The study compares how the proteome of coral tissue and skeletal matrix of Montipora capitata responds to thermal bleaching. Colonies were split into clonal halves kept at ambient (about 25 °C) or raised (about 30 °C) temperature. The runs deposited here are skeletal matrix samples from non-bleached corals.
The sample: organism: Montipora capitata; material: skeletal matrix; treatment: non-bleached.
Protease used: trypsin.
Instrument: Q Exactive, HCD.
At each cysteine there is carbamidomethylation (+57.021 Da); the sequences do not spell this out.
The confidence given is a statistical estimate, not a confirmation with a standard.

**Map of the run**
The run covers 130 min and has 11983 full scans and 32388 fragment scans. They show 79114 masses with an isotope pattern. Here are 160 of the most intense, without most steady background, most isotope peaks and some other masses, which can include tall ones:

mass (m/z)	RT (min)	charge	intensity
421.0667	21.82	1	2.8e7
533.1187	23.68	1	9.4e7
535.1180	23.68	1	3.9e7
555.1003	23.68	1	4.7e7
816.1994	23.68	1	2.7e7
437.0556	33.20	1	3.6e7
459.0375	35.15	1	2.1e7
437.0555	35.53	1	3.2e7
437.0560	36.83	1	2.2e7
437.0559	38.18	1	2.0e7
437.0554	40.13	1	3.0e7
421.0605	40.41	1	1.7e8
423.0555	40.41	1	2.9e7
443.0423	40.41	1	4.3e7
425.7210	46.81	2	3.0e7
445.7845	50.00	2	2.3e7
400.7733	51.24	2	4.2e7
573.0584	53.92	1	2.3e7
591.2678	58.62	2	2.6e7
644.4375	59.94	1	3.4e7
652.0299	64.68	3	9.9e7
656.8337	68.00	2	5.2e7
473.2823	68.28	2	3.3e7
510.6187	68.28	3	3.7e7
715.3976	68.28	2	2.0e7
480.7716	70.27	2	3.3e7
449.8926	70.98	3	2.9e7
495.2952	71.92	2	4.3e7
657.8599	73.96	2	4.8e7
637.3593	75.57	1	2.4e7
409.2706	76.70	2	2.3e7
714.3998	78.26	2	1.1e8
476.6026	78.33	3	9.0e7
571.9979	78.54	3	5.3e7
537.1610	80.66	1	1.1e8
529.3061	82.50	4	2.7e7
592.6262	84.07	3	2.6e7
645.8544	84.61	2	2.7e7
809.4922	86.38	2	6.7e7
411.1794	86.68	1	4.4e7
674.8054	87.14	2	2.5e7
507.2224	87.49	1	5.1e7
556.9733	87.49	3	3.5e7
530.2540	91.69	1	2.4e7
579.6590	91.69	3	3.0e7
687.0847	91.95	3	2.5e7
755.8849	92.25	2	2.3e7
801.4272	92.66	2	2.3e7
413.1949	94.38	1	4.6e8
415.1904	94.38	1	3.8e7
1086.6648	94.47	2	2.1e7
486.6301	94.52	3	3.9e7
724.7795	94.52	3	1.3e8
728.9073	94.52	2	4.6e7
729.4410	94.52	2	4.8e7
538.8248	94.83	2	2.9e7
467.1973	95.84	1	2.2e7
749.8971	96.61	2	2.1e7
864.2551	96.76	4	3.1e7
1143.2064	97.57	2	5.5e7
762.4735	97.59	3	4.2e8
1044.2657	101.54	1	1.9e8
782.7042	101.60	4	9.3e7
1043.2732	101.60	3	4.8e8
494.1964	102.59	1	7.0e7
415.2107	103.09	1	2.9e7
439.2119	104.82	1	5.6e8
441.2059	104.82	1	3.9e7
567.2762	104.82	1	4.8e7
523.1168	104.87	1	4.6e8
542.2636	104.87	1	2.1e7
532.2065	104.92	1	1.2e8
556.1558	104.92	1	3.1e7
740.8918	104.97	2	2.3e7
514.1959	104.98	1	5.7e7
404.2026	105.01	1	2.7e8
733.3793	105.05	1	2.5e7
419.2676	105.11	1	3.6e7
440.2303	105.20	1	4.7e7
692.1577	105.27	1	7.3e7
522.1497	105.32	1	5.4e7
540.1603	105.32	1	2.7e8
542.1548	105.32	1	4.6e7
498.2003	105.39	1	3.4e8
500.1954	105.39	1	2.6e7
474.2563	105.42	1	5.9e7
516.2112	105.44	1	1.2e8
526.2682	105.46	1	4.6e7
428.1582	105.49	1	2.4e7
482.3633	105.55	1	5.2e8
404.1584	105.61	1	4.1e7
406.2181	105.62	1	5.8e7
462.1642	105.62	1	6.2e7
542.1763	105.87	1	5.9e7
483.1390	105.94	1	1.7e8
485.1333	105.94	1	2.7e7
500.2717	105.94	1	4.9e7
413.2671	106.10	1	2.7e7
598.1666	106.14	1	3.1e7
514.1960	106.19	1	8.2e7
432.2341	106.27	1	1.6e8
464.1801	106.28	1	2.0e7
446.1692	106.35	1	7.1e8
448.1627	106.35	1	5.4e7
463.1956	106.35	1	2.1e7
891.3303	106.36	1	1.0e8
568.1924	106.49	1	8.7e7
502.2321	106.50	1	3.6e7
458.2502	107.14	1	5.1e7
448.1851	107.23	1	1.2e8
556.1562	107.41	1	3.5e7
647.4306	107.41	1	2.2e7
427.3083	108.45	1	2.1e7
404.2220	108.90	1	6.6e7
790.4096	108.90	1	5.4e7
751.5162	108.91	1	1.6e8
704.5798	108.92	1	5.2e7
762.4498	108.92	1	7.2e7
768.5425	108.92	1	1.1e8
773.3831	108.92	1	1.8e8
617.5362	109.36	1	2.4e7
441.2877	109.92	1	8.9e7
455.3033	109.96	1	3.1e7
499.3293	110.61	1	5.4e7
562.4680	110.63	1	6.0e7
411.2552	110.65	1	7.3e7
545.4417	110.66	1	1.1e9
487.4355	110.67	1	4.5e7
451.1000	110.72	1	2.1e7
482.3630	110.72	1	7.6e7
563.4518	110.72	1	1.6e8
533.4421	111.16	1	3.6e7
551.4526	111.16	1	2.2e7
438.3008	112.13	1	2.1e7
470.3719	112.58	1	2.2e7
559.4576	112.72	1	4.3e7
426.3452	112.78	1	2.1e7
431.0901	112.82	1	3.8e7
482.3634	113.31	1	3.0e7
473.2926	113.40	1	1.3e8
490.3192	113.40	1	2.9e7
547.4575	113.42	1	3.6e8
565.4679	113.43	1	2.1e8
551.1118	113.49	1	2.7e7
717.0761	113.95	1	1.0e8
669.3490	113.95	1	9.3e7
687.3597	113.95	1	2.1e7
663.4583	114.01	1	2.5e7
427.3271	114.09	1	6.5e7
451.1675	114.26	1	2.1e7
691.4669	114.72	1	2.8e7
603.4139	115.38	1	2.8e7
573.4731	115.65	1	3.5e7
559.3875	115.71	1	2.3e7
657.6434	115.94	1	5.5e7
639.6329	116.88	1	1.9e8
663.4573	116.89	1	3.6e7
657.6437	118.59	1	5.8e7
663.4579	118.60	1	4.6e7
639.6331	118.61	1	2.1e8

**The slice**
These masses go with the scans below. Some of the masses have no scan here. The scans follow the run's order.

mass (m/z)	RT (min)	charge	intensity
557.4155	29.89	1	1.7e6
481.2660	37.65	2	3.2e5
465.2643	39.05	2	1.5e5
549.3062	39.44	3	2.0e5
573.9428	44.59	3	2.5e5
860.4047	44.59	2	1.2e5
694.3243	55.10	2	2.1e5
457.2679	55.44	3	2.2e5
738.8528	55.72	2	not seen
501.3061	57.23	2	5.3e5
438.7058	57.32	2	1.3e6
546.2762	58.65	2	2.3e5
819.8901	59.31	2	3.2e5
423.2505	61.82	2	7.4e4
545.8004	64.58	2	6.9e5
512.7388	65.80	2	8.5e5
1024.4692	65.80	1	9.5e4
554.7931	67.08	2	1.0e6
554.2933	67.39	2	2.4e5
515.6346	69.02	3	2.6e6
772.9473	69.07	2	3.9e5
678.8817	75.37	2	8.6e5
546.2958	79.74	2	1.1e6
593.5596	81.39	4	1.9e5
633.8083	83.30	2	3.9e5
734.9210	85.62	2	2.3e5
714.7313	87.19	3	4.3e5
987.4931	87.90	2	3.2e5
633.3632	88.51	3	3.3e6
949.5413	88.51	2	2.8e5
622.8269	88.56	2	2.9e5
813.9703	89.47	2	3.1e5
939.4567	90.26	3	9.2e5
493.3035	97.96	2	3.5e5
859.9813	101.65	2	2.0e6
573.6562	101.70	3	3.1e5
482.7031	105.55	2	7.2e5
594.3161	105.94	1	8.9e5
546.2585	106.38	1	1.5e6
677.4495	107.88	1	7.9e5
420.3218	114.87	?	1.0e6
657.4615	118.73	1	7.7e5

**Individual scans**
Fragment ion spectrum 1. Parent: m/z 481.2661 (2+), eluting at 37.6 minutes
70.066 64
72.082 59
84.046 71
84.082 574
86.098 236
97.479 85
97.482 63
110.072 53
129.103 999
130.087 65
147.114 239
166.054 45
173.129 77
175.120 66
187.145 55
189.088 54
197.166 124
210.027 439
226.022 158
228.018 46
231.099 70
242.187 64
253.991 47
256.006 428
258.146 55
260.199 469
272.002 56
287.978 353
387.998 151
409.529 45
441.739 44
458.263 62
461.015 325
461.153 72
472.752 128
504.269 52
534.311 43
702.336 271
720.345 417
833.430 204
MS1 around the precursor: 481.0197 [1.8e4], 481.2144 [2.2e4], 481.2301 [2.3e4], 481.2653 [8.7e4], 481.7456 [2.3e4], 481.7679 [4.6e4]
Putative peptide: KITDEDLK (99%)
Marked peaks:
ion	m/z
y1-H2O	129.103
imm K-NH3	84.082
y2	260.199
y6	720.345
b6	702.336
y1	147.114
imm L/I	86.098
y7	833.430
parent-NH3++	472.752
internal-TDED	461.153
imm E-H2O	84.046
y1-NH3	130.087
b2	242.187
b4	458.263
y4	504.269

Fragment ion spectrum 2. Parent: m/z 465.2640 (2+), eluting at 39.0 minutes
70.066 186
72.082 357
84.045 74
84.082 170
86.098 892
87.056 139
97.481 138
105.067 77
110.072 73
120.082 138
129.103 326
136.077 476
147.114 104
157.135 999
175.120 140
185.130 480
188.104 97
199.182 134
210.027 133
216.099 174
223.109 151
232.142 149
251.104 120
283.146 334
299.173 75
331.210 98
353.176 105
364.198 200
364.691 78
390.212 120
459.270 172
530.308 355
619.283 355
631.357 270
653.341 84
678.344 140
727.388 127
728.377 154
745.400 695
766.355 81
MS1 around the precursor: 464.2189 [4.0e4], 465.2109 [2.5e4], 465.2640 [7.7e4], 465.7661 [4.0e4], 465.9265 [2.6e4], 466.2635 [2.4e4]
Putative peptide: ALNTAQVGR (99%)
Marked peaks:
ion	m/z
a2	157.135
imm L/I	86.098
y7	745.400
b2	185.130
imm V	72.082
y5	530.308
y6	631.357
y7-H2O++	364.198
internal-NT	216.099
y4	459.270
y7-NH3	728.377
y2	232.142
y1	175.120
imm N	87.056
y7-H2O	727.388
y3	331.210
internal-NT-CO	188.104
y7-NH3++	364.691
b3	299.173
imm Q-NH3	84.045

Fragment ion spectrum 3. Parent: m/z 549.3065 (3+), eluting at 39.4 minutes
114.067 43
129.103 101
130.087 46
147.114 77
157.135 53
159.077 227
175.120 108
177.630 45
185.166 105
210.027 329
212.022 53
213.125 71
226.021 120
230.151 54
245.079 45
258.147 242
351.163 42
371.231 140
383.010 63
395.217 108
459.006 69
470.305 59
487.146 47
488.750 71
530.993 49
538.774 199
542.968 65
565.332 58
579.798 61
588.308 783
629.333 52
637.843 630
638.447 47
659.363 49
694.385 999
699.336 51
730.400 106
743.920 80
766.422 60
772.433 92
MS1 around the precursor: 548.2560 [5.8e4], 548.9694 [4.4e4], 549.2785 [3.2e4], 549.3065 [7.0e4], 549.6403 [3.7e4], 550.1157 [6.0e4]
Putative peptide: TGVLVVTGEHSPHRR isolated at M+1 (99%)
Marked peaks:
ion	m/z
y12++	694.385
y10++	588.308
y11++	637.843
b3	258.147
b2	159.077
y9++	538.774
b4	371.231
y1	175.120
y6++	395.217
y14++	772.433
y13++	743.920
parent-H2O+++	542.968
y10-NH3++	579.798
b5	470.305
y4	565.332
a3	230.151
y11-NH3++	629.333

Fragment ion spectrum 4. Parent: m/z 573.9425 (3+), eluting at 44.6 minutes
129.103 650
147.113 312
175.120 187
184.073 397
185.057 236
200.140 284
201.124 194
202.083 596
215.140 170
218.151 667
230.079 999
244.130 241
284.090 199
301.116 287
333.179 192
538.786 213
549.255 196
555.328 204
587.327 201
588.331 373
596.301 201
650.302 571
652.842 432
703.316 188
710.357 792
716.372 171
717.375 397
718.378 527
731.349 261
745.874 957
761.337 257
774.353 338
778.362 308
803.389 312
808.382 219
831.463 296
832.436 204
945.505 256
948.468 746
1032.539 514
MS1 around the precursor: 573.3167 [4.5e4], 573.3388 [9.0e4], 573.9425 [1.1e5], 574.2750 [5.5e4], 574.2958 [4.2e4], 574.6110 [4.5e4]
Putative peptide: NDADLDKGIQTSEDAK (99%)
Marked peaks:
ion	m/z
b2	230.079
y14++	745.874
y13++	710.357
y9	948.468
y2	218.151
y1-H2O	129.103
a2	202.083
y6	650.302
y12++	652.842
y15++	803.389
y1	147.113
y7	778.362
b3	301.116
y2-H2O	200.140
y7-NH3	761.337
internal-DK	244.130
y10++	538.786
y11++	596.301
b3-NH3	284.090
y5	549.255
y2-NH3	201.124
y3	333.179

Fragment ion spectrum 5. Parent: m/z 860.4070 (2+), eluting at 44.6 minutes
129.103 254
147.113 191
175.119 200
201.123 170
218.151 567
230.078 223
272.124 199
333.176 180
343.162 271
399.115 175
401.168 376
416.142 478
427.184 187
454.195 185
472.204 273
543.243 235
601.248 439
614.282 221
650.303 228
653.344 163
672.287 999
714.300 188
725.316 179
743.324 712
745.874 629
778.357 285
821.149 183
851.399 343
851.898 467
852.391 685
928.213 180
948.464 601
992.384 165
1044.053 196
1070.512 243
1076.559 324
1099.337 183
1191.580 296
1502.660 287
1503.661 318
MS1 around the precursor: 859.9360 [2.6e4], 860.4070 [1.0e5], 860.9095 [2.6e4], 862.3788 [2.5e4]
The same neutral mass as scan 4, in a different charge state and at about the same time. The peaks in common include that scan's b2, y1, y2, y3, y6, y7, y9 and y14++.
Putative peptide: NDADLDKGIQTSEDAK (99%)
Marked peaks:
ion	m/z
b14-NH3++	743.324
y14++	745.874
y9	948.464
y2	218.151
b4	416.142
parent-NH3++	851.898
parent-H2O++	851.399
y10	1076.559
b14 isotope	1503.661
y11	1191.580
b14	1502.660
y7	778.357
y1-H2O	129.103
b10	1070.512
y6	650.303
b2	230.078
y1	147.113
y3	333.176
b4-NH3	399.115
y2-NH3	201.123

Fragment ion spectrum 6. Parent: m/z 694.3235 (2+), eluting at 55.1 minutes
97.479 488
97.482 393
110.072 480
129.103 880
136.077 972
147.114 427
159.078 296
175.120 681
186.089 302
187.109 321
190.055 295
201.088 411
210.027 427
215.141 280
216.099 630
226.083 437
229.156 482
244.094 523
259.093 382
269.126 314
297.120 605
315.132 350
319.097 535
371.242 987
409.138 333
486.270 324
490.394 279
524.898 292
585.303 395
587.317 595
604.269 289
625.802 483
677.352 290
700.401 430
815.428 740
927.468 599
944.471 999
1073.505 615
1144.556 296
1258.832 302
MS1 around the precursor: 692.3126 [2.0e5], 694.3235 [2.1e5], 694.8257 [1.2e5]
Putative peptide: ENAEEDLTDPVR (99%)
Marked peaks:
ion	m/z
y8	944.471
y3	371.242
y7	815.428
y1	175.120
a2	216.099
b3-H2O	297.120
y5	587.317
b2	244.094
b2-H2O	226.083
y6	700.401
internal-AE	201.088
internal-EE	259.093
b3	315.132
y4	486.270
internal-NA	186.089
y10	1144.556
internal-LT	215.141

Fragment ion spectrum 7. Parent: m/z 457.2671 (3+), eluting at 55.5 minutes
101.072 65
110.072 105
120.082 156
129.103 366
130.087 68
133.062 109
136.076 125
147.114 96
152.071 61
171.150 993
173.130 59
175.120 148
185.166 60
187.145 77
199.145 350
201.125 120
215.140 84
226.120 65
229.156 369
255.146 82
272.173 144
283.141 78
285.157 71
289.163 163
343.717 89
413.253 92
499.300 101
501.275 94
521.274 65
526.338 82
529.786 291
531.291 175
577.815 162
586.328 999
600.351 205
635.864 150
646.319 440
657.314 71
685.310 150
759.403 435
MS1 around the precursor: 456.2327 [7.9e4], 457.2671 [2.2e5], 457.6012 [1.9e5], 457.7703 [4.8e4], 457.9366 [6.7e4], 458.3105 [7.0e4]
Putative peptide: VVLGNKIDLENR (50%); else VVIGNKIDLENR (50%)
Marked peaks (top candidate):
ion	m/z
y10++	586.328
a2	171.150
y5	646.319
y6	759.403
b2	199.145
y9++	529.786
y4	531.291
y2	289.163
y10-NH3++	577.815
y11++	635.864
y1	175.120
y8++	501.275
internal-LGNK	413.253
internal-LGN	285.157
y9-NH3++	521.274

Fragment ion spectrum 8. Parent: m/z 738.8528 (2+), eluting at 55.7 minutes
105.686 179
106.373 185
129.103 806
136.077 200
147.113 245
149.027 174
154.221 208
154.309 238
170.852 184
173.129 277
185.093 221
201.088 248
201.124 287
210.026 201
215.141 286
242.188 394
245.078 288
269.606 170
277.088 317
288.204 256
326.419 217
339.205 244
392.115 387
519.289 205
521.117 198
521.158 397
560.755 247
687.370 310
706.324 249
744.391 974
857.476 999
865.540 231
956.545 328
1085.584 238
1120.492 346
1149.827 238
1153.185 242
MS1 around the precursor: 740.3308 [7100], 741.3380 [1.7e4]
Putative peptide: DEM[Oxidation]EVIGPAVDGTK (99%)
Marked peaks:
ion	m/z
y9	857.476
y8	744.391
y1-H2O	129.103
b4	521.158
b3	392.115
y10	956.545
y7	687.370
b2	245.078
y1	147.113
internal-IGPA	339.205
y11	1085.584

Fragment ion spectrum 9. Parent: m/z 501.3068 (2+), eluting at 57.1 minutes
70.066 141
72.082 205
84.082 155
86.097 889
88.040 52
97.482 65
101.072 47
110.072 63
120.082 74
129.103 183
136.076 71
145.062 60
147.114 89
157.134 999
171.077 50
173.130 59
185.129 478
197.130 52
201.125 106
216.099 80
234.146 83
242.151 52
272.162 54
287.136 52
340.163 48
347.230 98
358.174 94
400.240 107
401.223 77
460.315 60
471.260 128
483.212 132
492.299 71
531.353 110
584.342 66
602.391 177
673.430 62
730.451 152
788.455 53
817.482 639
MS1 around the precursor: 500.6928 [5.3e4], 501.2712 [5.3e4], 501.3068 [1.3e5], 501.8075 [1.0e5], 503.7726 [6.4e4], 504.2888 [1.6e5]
Putative peptide: ALSGAAAIISK (99%)
Marked peaks:
ion	m/z
a2	157.134
imm L/I	86.097
y9	817.482
b2	185.129
y1-H2O	129.103
y6	602.391
imm K-NH3	84.082
y8	730.451
b6	471.260
y5	531.353
y9-H2O++	400.240
internal-LS	201.125
y3	347.230
y1	147.114
y2	234.146
internal-SGA	216.099
parent-H2O++	492.299
y7	673.430
internal-SG	145.062
y4	460.315
internal-LS-CO	173.130
b3	272.162
internal-SGAA	287.136

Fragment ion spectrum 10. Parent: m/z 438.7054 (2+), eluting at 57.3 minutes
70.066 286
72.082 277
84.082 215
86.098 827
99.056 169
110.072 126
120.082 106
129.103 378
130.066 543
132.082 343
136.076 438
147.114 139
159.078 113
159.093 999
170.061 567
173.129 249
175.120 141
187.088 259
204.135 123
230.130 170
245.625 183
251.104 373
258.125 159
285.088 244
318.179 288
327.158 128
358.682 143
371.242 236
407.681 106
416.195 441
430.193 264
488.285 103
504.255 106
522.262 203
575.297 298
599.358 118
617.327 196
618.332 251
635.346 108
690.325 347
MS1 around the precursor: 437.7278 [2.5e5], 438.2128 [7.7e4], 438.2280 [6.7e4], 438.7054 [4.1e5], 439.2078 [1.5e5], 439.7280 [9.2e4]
Putative peptide: WDAWNGK (99%)
Marked peaks:
ion	m/z
imm W	159.093
y1-H2O	129.103
y6	690.325
y5	575.297
y3	318.179
parent-NH3++	430.193
imm K-NH3	84.082
y1	147.114
y2	204.135
y4	504.255

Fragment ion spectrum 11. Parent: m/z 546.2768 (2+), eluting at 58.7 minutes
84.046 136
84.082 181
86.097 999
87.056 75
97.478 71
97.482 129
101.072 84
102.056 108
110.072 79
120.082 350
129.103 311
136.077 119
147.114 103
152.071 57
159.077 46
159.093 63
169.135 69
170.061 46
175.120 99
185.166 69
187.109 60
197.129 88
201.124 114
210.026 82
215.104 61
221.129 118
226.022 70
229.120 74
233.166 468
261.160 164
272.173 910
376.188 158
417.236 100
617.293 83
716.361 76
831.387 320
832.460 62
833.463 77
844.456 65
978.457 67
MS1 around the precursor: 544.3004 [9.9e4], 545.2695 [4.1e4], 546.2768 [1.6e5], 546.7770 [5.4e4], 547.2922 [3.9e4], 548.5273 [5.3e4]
Putative peptide: IFDVETDPR (99%)
Marked peaks:
ion	m/z
imm L/I	86.097
y2	272.173
a2	233.166
imm F	120.082
y7	831.387
b2	261.160
b3	376.188
imm E-H2O	84.046
internal-VE-CO	201.124
imm E	102.056
y1	175.120
y5	617.293
y6	716.361
internal-VE	229.120
y8	978.457
internal-DV	215.104
internal-DV-CO	187.109

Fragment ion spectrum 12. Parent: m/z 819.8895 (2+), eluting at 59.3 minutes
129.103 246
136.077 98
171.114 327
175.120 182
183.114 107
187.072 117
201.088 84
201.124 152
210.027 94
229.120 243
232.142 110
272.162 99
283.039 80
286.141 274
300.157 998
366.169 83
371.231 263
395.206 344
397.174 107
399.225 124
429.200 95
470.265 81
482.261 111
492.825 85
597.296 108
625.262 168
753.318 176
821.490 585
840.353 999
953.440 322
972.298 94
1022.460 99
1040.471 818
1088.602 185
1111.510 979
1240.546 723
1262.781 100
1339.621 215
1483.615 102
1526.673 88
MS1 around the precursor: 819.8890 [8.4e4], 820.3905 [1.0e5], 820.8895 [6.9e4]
Putative peptide: LGEVEASLSQDDYGR (99%)
Marked peaks:
ion	m/z
y7	840.353
b3	300.157
y10	1111.510
y9	1040.471
y11	1240.546
y3	395.206
b2	171.114
y8	953.440
internal-GEV	286.141
a4	371.231
internal-EV	229.120
y12	1339.621
y1	175.120
y6	753.318
y5	625.262
internal-SL	201.124
b4	399.225
internal-GE	187.072
y2	232.142
internal-SL-H2O	183.114
y9-H2O	1022.460
a3	272.162
imm Y	136.077
internal-EVEA	429.200
internal-EA	201.088

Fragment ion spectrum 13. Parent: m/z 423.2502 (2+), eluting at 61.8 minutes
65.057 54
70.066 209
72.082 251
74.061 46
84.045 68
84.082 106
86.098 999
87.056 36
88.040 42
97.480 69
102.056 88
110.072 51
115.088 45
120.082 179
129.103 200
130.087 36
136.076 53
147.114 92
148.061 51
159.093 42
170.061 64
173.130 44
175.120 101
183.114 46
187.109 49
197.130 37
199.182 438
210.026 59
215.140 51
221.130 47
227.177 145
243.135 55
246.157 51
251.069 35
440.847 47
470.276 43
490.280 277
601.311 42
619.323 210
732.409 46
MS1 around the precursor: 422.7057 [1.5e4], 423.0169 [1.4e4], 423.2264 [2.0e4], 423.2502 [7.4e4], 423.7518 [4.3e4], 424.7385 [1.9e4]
Putative peptide: IIEPFAR (90%)
Marked peaks:
ion	m/z
imm L/I	86.098
a2	199.182
y4	490.280
y5	619.323
imm P	70.066
imm F	120.082
b2	227.177
y1	175.120
imm E	102.056
imm E-H2O	84.045
internal-IE	243.135
y2	246.157
internal-IE-CO	215.140
y6	732.409
y5-H2O	601.311

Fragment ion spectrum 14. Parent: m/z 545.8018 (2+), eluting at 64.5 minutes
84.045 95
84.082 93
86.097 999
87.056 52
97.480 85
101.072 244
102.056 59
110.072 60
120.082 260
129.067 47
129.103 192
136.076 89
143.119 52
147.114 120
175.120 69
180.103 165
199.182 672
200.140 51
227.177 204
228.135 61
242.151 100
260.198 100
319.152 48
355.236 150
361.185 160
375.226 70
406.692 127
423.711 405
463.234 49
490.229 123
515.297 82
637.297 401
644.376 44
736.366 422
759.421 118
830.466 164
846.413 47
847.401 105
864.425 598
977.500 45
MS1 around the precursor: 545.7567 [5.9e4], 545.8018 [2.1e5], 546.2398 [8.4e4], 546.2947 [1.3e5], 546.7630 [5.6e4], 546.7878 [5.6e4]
Putative peptide: LIQVFEGER (99%)
Marked peaks:
ion	m/z
imm L/I	86.097
a2	199.182
y7	864.425
y6	736.366
y7-H2O++	423.711
y5	637.297
imm F	120.082
imm Q	101.072
b2	227.177
y3	361.185
b3	355.236
y4	490.229
y7-NH3	847.401
internal-IQ	242.151
imm E-H2O	84.045
y1	175.120
internal-QV	228.135
imm E	102.056
internal-QV-CO	200.140
y5++	319.152
y7-H2O	846.413

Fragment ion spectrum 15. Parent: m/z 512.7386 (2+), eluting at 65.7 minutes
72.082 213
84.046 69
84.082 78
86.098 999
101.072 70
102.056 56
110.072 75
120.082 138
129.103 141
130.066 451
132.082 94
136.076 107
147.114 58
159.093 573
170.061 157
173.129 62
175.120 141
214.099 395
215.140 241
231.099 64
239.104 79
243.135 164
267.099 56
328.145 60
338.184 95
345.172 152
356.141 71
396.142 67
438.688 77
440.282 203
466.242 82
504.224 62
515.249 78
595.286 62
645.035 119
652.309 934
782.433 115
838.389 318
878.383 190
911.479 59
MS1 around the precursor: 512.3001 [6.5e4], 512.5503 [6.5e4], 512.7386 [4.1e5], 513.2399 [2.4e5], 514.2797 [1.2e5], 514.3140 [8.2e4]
Putative peptide: WWGEQYR (99%)
Marked peaks:
ion	m/z
y5	652.309
imm W	159.093
y6	838.389
a2	345.172
y1	175.120
imm Y	136.076
y2	338.184
y3	466.242
imm Q	101.072
imm E-H2O	84.046
y4	595.286
parent-NH3++	504.224
imm E	102.056

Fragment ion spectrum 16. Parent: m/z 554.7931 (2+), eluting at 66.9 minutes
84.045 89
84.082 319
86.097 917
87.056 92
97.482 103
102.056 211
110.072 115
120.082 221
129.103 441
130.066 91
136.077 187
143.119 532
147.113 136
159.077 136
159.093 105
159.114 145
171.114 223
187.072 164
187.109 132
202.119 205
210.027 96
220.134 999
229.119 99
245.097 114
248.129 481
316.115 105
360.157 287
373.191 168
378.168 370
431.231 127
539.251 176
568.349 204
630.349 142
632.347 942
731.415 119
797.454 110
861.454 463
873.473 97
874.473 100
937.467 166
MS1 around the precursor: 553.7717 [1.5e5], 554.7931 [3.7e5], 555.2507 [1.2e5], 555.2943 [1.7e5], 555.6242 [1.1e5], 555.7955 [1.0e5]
Putative peptide: GIGDLISSAM[Oxidation]K isolated at M+1 (40%)
Marked peaks:
ion	m/z
imm L/I	86.097
a2	143.119
y1-H2O	129.103
imm K-NH3	84.082
b2	171.114
y5	539.251
y9	937.467
y1	147.113
y9-CH4SO isotope	874.473
y9-CH4SO	873.473

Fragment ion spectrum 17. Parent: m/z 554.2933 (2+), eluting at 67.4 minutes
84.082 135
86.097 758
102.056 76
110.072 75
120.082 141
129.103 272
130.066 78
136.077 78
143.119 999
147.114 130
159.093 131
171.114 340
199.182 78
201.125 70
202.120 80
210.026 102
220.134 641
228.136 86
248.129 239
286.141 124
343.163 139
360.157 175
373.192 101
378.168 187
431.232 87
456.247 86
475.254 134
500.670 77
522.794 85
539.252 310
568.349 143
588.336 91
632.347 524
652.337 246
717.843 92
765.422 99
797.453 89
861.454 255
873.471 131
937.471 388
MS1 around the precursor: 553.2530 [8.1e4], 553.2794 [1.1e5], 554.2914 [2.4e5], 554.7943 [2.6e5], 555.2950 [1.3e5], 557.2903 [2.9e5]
Putative peptide: GIGDLISSAM[Oxidation]K (99%)
Marked peaks:
ion	m/z
a2	143.119
imm L/I	86.097
y9	937.471
b2	171.114
y5	539.252
y1-H2O	129.103
y6	652.337
b4	343.163
imm K-NH3	84.082
y5-CH4SO	475.254
y9-CH4SO	873.471
y1	147.114
internal-IGD	286.141
y7	765.422
y6-CH4SO	588.336
b5	456.247
b3	228.136
internal-IS	201.125

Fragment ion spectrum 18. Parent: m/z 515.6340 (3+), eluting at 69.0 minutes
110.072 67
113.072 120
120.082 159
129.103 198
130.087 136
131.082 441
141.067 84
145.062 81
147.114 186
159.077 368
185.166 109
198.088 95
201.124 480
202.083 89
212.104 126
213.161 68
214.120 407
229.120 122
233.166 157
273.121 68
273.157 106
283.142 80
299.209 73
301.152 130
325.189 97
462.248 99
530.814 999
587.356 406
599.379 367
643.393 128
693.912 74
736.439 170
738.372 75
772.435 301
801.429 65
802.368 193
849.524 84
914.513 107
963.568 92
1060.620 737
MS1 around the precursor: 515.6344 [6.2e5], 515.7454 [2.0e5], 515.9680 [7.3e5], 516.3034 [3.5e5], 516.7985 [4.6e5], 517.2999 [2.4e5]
Putative peptide: ASGGVLPNIHPELLK (99%)
Marked peaks:
ion	m/z
y9++	530.814
y9	1060.620
a2	131.082
internal-GGV	214.120
y10++	587.356
b2	159.077
y5	599.379
y1-H2O	129.103
y1	147.114
y6	736.439
y1-NH3	130.087
internal-SGGV	301.152
internal-PN	212.104
internal-VL-CO	185.166
internal-PNIH	462.248
internal-LPN	325.189
b3-H2O	198.088
y8	963.568
internal-SGG	202.083
y7	849.524
b2-H2O	141.067
internal-SG	145.062
y13++	693.912
b4	273.121
internal-VL	213.161
imm H	110.072

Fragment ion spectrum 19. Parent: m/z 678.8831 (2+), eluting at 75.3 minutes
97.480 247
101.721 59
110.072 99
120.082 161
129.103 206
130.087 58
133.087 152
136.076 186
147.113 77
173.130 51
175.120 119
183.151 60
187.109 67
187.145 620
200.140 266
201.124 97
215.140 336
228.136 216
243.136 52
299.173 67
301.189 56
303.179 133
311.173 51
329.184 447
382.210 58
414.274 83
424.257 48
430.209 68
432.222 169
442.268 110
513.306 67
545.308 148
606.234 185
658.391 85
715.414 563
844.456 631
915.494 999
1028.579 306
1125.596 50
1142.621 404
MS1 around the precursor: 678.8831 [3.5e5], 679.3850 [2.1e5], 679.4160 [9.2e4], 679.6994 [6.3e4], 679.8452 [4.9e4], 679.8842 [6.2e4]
Putative peptide: TINLAEGLIEQR (99%)
Marked peaks:
ion	m/z
y8	915.494
y7	844.456
a2	187.145
y6	715.414
b3	329.184
y10	1142.621
b2	215.140
y9	1028.579
internal-IN-CO	200.140
internal-IN	228.136
y3	432.222
y4	545.308
y2	303.179
y1	175.120
b4	442.268
y5	658.391
a4	414.274
b5	513.306
internal-NLA	299.173
a3	301.189
internal-IE	243.136
b3-H2O	311.173
y10-NH3	1125.596
b4-H2O	424.257

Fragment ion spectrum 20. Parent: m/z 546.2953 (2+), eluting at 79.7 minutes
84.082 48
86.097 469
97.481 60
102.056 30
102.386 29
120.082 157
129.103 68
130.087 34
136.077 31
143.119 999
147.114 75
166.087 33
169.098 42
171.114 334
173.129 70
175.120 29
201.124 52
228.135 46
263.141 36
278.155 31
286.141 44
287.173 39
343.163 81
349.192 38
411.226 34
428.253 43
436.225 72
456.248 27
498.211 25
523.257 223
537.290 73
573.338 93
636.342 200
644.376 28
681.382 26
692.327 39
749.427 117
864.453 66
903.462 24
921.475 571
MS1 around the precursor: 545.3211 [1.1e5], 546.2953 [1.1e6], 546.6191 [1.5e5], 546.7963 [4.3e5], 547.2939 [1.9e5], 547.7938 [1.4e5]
Against scan 17, the neutral mass is about 16.00 Da lighter. Shared peaks include that scan's b2, b3, b4, b5 and y1. Shifted by that mass: scan 17's y5 to 523.257, y6 to 636.342, y7 to 749.427, y9 to 921.475.
Putative peptide: GIGDLISSAMK (99%)
Marked peaks:
ion	m/z
a2	143.119
y9	921.475
imm L/I	86.097
b2	171.114
y5	523.257
y6	636.342
y7	749.427
b4	343.163
y1	147.114
parent-H2O++	537.290
y4	436.225
internal-IS-CO	173.129
y1-H2O	129.103
y8	864.453
internal-IS	201.124
imm K-NH3	84.082
b3	228.135
internal-IGD	286.141
a5	428.253
y3	349.192
y1-NH3	130.087
y2	278.155
b5	456.248
y9-H2O	903.462

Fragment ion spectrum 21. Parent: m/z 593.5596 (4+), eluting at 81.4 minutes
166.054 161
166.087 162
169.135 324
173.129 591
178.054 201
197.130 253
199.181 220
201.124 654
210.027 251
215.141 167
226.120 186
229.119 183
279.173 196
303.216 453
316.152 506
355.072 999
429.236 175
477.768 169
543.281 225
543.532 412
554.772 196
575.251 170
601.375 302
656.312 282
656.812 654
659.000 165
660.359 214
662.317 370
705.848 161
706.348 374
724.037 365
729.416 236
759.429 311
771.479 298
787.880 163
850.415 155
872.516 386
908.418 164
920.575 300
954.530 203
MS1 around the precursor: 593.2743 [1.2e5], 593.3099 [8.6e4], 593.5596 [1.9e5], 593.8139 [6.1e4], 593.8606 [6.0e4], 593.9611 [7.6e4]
Putative peptide: LSPVFKDFLSQSLEM[Oxidation]DVDKR isolated at M+1 (75%)
Marked peaks:
ion	m/z
b2	201.124
a2	173.129
y2	303.216
y18++++ isotope	543.532
y11++	662.317
y18+++	724.037
y18++++	543.281
y9++	554.772
y7	908.418

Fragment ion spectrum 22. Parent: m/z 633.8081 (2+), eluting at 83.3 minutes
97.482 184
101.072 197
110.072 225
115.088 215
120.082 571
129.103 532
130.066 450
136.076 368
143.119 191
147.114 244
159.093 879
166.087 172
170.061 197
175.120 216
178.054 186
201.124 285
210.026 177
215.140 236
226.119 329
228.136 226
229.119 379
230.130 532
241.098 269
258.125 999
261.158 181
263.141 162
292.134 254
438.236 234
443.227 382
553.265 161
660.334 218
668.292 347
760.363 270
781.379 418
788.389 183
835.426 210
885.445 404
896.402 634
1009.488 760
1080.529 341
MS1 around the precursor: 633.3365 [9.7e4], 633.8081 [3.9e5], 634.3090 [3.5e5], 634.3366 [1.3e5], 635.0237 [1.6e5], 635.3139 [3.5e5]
Putative peptide: WALDLDDFSGK (99%)
Marked peaks:
ion	m/z
b2	258.125
imm W	159.093
y9	1009.488
y8	896.402
imm F	120.082
y1-H2O	129.103
a2	230.130
y7	781.379
internal-LD	229.119
y6	668.292
y10	1080.529
internal-LD-CO	201.124
y1	147.114
y4	438.236
y5	553.265

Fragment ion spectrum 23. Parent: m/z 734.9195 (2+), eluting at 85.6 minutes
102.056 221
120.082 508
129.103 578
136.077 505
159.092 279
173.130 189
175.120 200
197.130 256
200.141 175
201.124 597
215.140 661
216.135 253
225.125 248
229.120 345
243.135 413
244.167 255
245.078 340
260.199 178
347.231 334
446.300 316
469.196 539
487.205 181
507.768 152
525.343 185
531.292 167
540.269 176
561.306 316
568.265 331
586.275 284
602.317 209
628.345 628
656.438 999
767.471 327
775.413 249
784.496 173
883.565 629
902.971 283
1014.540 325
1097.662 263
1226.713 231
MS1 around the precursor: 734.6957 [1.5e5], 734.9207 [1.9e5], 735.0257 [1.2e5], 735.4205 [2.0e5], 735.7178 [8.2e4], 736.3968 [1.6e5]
Putative peptide: ELEDVVQPIVSKL (99%)
Marked peaks:
ion	m/z
y6	656.438
a2	215.140
y8	883.565
b4-H2O	469.196
b2	243.135
internal-ED	245.078
y3	347.231
b5-H2O	568.265
y7-NH3	767.471
y4	446.300
b5	586.275
y10	1097.662
internal-SK	216.135
b2-H2O	225.125
y11	1226.713
a1	102.056
internal-PIVSK	525.343
b4	487.205
y2	260.199
y7	784.496

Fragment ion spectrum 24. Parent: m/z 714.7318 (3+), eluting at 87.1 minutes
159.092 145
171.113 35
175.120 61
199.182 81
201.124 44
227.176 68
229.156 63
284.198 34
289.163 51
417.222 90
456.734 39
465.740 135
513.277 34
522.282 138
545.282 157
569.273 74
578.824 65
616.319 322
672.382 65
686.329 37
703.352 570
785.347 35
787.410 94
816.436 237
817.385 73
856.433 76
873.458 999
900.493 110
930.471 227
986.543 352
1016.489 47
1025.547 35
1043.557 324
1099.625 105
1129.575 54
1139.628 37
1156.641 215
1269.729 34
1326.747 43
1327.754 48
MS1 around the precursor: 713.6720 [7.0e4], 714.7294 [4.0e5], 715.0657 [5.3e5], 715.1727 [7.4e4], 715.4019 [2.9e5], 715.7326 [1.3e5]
Putative peptide: TNKDATWLLLIGISAQQNR (99%)
Marked peaks:
ion	m/z
y8	873.458
y6	703.352
y9	986.543
b9	1043.557
y5	616.319
y7	816.436
b8	930.471
b10	1156.641
y4	545.282
imm W	159.092
b9++	522.282
b8++	465.740
y10	1099.625
y3	417.222
internal-LL-CO	199.182
y8-NH3	856.433
b7	817.385
internal-LL	227.176
b10++	578.824
y1	175.120
y2	289.163
b12 isotope	1327.754
internal-IS	201.124
b12	1326.747
b8-H2O++	456.734
y6-NH3	686.329
b9-H2O	1025.547
internal-IG	171.113
internal-LIG	284.198
b9-H2O++	513.277
b11	1269.729

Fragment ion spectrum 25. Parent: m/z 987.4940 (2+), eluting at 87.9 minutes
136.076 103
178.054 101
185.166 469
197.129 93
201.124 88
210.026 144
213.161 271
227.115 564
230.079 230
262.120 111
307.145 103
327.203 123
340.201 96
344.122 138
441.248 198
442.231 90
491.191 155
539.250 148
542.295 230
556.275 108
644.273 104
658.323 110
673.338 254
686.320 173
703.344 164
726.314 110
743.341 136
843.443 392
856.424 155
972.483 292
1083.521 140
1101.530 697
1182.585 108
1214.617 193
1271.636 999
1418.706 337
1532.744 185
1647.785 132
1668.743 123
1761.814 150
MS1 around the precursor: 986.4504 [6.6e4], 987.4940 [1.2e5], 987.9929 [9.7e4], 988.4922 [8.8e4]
Putative peptide: VINDNFGIEEGLMTTIHA (99%)
Marked peaks:
ion	m/z
y12	1271.636
y10	1101.530
y2	227.115
a2	185.166
y8	843.443
y13	1418.706
y9	972.483
b2	213.161
y6	673.338
internal-ND	230.079
y5	542.295
y4	441.248
y11	1214.617
y14	1532.744
b6-NH3	686.320
b6	703.344
internal-NDNF	491.191
b8-NH3	856.424
y16	1761.814
b5-NH3	539.250
y10-H2O	1083.521
internal-NDN	344.122
b7-NH3	743.341
y15	1647.785
b3	327.203
internal-NF	262.120
b5	556.275
y3	340.201
b4	442.231

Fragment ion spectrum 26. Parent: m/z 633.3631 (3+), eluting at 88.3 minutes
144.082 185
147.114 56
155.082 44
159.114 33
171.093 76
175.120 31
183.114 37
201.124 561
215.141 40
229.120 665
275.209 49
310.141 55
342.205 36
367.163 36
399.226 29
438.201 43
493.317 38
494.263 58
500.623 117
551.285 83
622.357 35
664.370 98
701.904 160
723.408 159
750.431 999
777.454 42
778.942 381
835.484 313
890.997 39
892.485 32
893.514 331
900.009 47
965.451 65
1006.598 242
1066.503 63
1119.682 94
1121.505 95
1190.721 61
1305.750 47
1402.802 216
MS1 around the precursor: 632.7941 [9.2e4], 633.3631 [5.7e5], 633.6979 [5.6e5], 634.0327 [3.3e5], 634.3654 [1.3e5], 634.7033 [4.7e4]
Putative peptide: VELGPPDAILGITEAFKK (99%)
Marked peaks:
ion	m/z
y14++	750.431
b2	229.120
a2	201.124
y15++	778.942
y8	893.514
y16++	835.484
y9	1006.598
y13	1402.802
y13++	701.904
y6	723.408
y10	1119.682
y11	1190.721
internal-PPDAI	494.263
y1	147.114
internal-PPD	310.141
y2	275.209
y17++	900.009
y12	1305.750
internal-GP	155.082
internal-IT	215.141
y17-H2O++	890.997
y4	493.317
internal-GPPD	367.163
b3	342.205
y5	622.357
b9	892.485
b4	399.226

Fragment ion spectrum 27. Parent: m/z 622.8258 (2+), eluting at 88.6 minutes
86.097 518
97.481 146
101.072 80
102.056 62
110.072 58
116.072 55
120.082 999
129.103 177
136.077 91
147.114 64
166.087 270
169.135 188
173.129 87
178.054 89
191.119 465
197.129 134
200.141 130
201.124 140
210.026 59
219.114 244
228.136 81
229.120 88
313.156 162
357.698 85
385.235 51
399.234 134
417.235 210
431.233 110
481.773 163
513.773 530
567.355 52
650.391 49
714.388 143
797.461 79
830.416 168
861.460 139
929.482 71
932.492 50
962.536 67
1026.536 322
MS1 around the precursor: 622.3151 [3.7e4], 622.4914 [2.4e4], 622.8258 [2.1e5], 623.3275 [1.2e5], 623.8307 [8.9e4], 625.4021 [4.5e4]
Putative peptide: FAPVKLEM[Oxidation]FF (99%)
Marked peaks:
ion	m/z
imm F	120.082
y8++	513.773
imm L/I	86.097
a2	191.119
y8	1026.536
y1	166.087
b2	219.114
internal-PV-CO	169.135
y6	830.416
y8-CH4SO++	481.773
y2	313.156
internal-PVKLEM[Oxidation]	714.388
internal-PV	197.129
y7	929.482
y8-CH4SO	962.536
imm E	102.056
internal-PVKLE	567.355
b8	932.492

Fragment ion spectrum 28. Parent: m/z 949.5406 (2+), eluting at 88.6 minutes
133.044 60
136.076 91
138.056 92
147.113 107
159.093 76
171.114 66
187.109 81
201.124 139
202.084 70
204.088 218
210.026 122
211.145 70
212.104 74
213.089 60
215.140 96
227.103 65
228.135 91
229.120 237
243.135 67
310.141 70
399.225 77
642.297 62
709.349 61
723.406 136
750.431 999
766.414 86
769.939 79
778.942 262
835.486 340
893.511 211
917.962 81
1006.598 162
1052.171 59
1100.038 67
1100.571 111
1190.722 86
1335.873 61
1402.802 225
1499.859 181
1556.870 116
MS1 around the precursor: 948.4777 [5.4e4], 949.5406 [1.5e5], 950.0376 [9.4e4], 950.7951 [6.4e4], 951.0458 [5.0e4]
The same neutral mass as scan 26, at another charge and at about the same time. Recurring here: that scan's y6, y8, y9, y11, y13, y14++, y15++ and y16++.
Putative peptide: VELGPPDAILGITEAFKK (99%)
Marked peaks:
ion	m/z
y14++	750.431
y16++	835.486
y15++	778.942
b2	229.120
y13	1402.802
y8	893.511
y14	1499.859
y9	1006.598
a2	201.124
y6	723.406
y15	1556.870
y1	147.113
internal-IT	215.140
y11	1190.722
y15-H2O++	769.939
b4	399.225
internal-PPD	310.141
internal-EL	243.135
internal-LG	171.114
internal-PD	213.089

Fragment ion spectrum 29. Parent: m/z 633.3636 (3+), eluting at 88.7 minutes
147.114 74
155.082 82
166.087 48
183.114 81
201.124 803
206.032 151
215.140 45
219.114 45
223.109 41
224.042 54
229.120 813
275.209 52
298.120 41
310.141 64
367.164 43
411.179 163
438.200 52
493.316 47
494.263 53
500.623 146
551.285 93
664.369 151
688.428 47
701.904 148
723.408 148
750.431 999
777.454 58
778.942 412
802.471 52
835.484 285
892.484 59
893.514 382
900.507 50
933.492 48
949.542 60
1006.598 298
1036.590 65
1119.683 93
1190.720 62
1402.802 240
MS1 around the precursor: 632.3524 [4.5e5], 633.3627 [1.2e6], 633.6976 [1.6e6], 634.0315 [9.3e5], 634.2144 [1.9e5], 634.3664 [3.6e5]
The same precursor as scan 26 and at about the same time. Shared peaks include scan 26's y9, y10, y11, y13, y13++, y14++, y15++ and y16++.
Putative peptide: VELGPPDAILGITEAFKK (99%)
Marked peaks:
ion	m/z
y14++	750.431
b2	229.120
a2	201.124
y15++	778.942
y8	893.514
y9	1006.598
y16++	835.484
y13	1402.802
y6	723.408
y13++	701.904
y10	1119.683
internal-GP	155.082
y1	147.114
internal-PPD	310.141
y11	1190.720
parent++	949.542
b9	892.484
internal-PPDAI	494.263
y2	275.209
y4	493.316
internal-IT	215.140
internal-AF	219.114
internal-GPPD	367.164

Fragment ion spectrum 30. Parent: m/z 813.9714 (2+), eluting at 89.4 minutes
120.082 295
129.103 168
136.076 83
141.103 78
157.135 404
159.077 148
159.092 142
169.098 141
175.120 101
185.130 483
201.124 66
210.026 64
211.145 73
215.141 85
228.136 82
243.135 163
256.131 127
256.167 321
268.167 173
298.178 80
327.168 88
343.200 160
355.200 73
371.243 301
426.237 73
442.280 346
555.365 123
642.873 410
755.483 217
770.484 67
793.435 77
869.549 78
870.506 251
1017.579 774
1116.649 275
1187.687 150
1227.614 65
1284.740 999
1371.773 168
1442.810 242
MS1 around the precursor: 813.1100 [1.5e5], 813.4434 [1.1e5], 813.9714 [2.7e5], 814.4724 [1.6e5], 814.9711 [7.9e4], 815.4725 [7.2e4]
Putative peptide: AIASPAVFN[Deamidated]SLLAPVR (99%)
Marked peaks:
ion	m/z
y12	1284.740
y9	1017.579
b2	185.130
y12++	642.873
a2	157.135
y4	442.280
b3	256.167
y3	371.243
imm F	120.082
y10	1116.649
y8	870.506
y14	1442.810
y7	755.483
internal-PAV	268.167
y13	1371.773
b4	343.200
y11	1187.687
internal-AS	159.077
internal-PA	169.098
internal-ASP	256.131
y5	555.365
y1	175.120
internal-ASPA	327.168
internal-PA-CO	141.103
internal-SPAV	355.200
internal-SL	201.124

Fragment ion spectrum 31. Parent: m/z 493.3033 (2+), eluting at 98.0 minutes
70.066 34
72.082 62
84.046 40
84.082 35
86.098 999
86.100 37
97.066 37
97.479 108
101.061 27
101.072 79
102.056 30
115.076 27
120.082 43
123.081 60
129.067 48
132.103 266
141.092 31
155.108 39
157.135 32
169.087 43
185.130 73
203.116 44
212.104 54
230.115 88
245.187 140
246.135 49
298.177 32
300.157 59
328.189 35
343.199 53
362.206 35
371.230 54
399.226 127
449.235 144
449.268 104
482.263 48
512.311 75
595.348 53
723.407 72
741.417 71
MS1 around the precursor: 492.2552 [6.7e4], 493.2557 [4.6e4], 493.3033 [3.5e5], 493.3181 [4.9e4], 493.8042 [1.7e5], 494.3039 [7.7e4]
Putative peptide: IADVLTQLL (99%)
Marked peaks:
ion	m/z
imm L/I	86.098
y1	132.103
y2	245.187
b4	399.226
internal-TQ	230.115
imm Q	101.072
b5	512.311
b2	185.130
b7-H2O	723.407
b7	741.417
imm V	72.082
b3	300.157
internal-TQ-H2O	212.104
a4	371.230
b6-H2O	595.348
internal-LTQ	343.199
imm Q-NH3	84.046
internal-DVL	328.189
a2	157.135

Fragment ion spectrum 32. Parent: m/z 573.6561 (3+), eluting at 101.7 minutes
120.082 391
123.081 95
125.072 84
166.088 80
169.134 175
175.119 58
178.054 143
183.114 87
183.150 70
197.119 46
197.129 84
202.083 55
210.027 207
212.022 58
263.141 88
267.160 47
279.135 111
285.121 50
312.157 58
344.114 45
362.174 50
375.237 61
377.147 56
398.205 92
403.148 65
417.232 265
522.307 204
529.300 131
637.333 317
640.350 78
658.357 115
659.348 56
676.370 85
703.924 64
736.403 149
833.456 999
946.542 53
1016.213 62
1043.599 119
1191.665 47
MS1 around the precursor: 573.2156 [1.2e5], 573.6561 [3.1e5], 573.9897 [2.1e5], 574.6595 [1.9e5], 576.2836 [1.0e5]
Putative peptide: NSTIIFPLPVDFLSR (99%)
Marked peaks:
ion	m/z
y7	833.456
imm F	120.082
y5	637.333
y7++	417.232
y4	522.307
internal-PV-CO	169.134
y6	736.403
b5	529.300
y9	1043.599
b6-H2O	658.357
b4-H2O	398.205
b6	676.370
internal-PV	197.129
y3	375.237
internal-PVD	312.157
y1	175.119
b6-NH3	659.348
b2	202.083
y8	946.542
b3-H2O	285.121
internal-VDF	362.174

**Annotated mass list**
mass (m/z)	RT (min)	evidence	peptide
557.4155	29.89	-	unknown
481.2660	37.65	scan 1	KITDEDLK
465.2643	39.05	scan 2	ALNTAQVGR
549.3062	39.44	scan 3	TGVLVVTGEHSPHRR isolated at M+1
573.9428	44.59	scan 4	NDADLDKGIQTSEDAK
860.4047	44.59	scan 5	NDADLDKGIQTSEDAK
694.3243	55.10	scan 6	ENAEEDLTDPVR
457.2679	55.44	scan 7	VVLGNKIDLENR (I or L uncertain)
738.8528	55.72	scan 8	DEM[Oxidation]EVIGPAVDGTK
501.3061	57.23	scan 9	ALSGAAAIISK
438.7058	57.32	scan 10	WDAWNGK
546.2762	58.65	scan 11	IFDVETDPR
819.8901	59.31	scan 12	LGEVEASLSQDDYGR
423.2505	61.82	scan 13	IIEPFAR
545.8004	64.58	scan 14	LIQVFEGER
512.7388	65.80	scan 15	WWGEQYR
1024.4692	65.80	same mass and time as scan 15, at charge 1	WWGEQYR
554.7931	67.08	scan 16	GIGDLISSAM[Oxidation]K isolated at M+1 (only a guess)
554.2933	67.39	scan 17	GIGDLISSAM[Oxidation]K
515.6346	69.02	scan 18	ASGGVLPNIHPELLK
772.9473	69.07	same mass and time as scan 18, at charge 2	ASGGVLPNIHPELLK
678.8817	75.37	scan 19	TINLAEGLIEQR
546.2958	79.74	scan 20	GIGDLISSAMK
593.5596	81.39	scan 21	LSPVFKDFLSQSLEM[Oxidation]DVDKR isolated at M+1 (uncertain)
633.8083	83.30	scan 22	WALDLDDFSGK
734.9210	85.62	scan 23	ELEDVVQPIVSKL
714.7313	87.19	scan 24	TNKDATWLLLIGISAQQNR
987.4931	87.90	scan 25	VINDNFGIEEGLMTTIHA
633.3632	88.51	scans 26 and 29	VELGPPDAILGITEAFKK
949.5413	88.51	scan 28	VELGPPDAILGITEAFKK
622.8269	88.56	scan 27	FAPVKLEM[Oxidation]FF
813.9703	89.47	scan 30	AIASPAVFN[Deamidated]SLLAPVR
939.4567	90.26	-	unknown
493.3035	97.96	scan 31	IADVLTQLL
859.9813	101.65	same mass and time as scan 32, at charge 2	NSTIIFPLPVDFLSR
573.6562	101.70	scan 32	NSTIIFPLPVDFLSR
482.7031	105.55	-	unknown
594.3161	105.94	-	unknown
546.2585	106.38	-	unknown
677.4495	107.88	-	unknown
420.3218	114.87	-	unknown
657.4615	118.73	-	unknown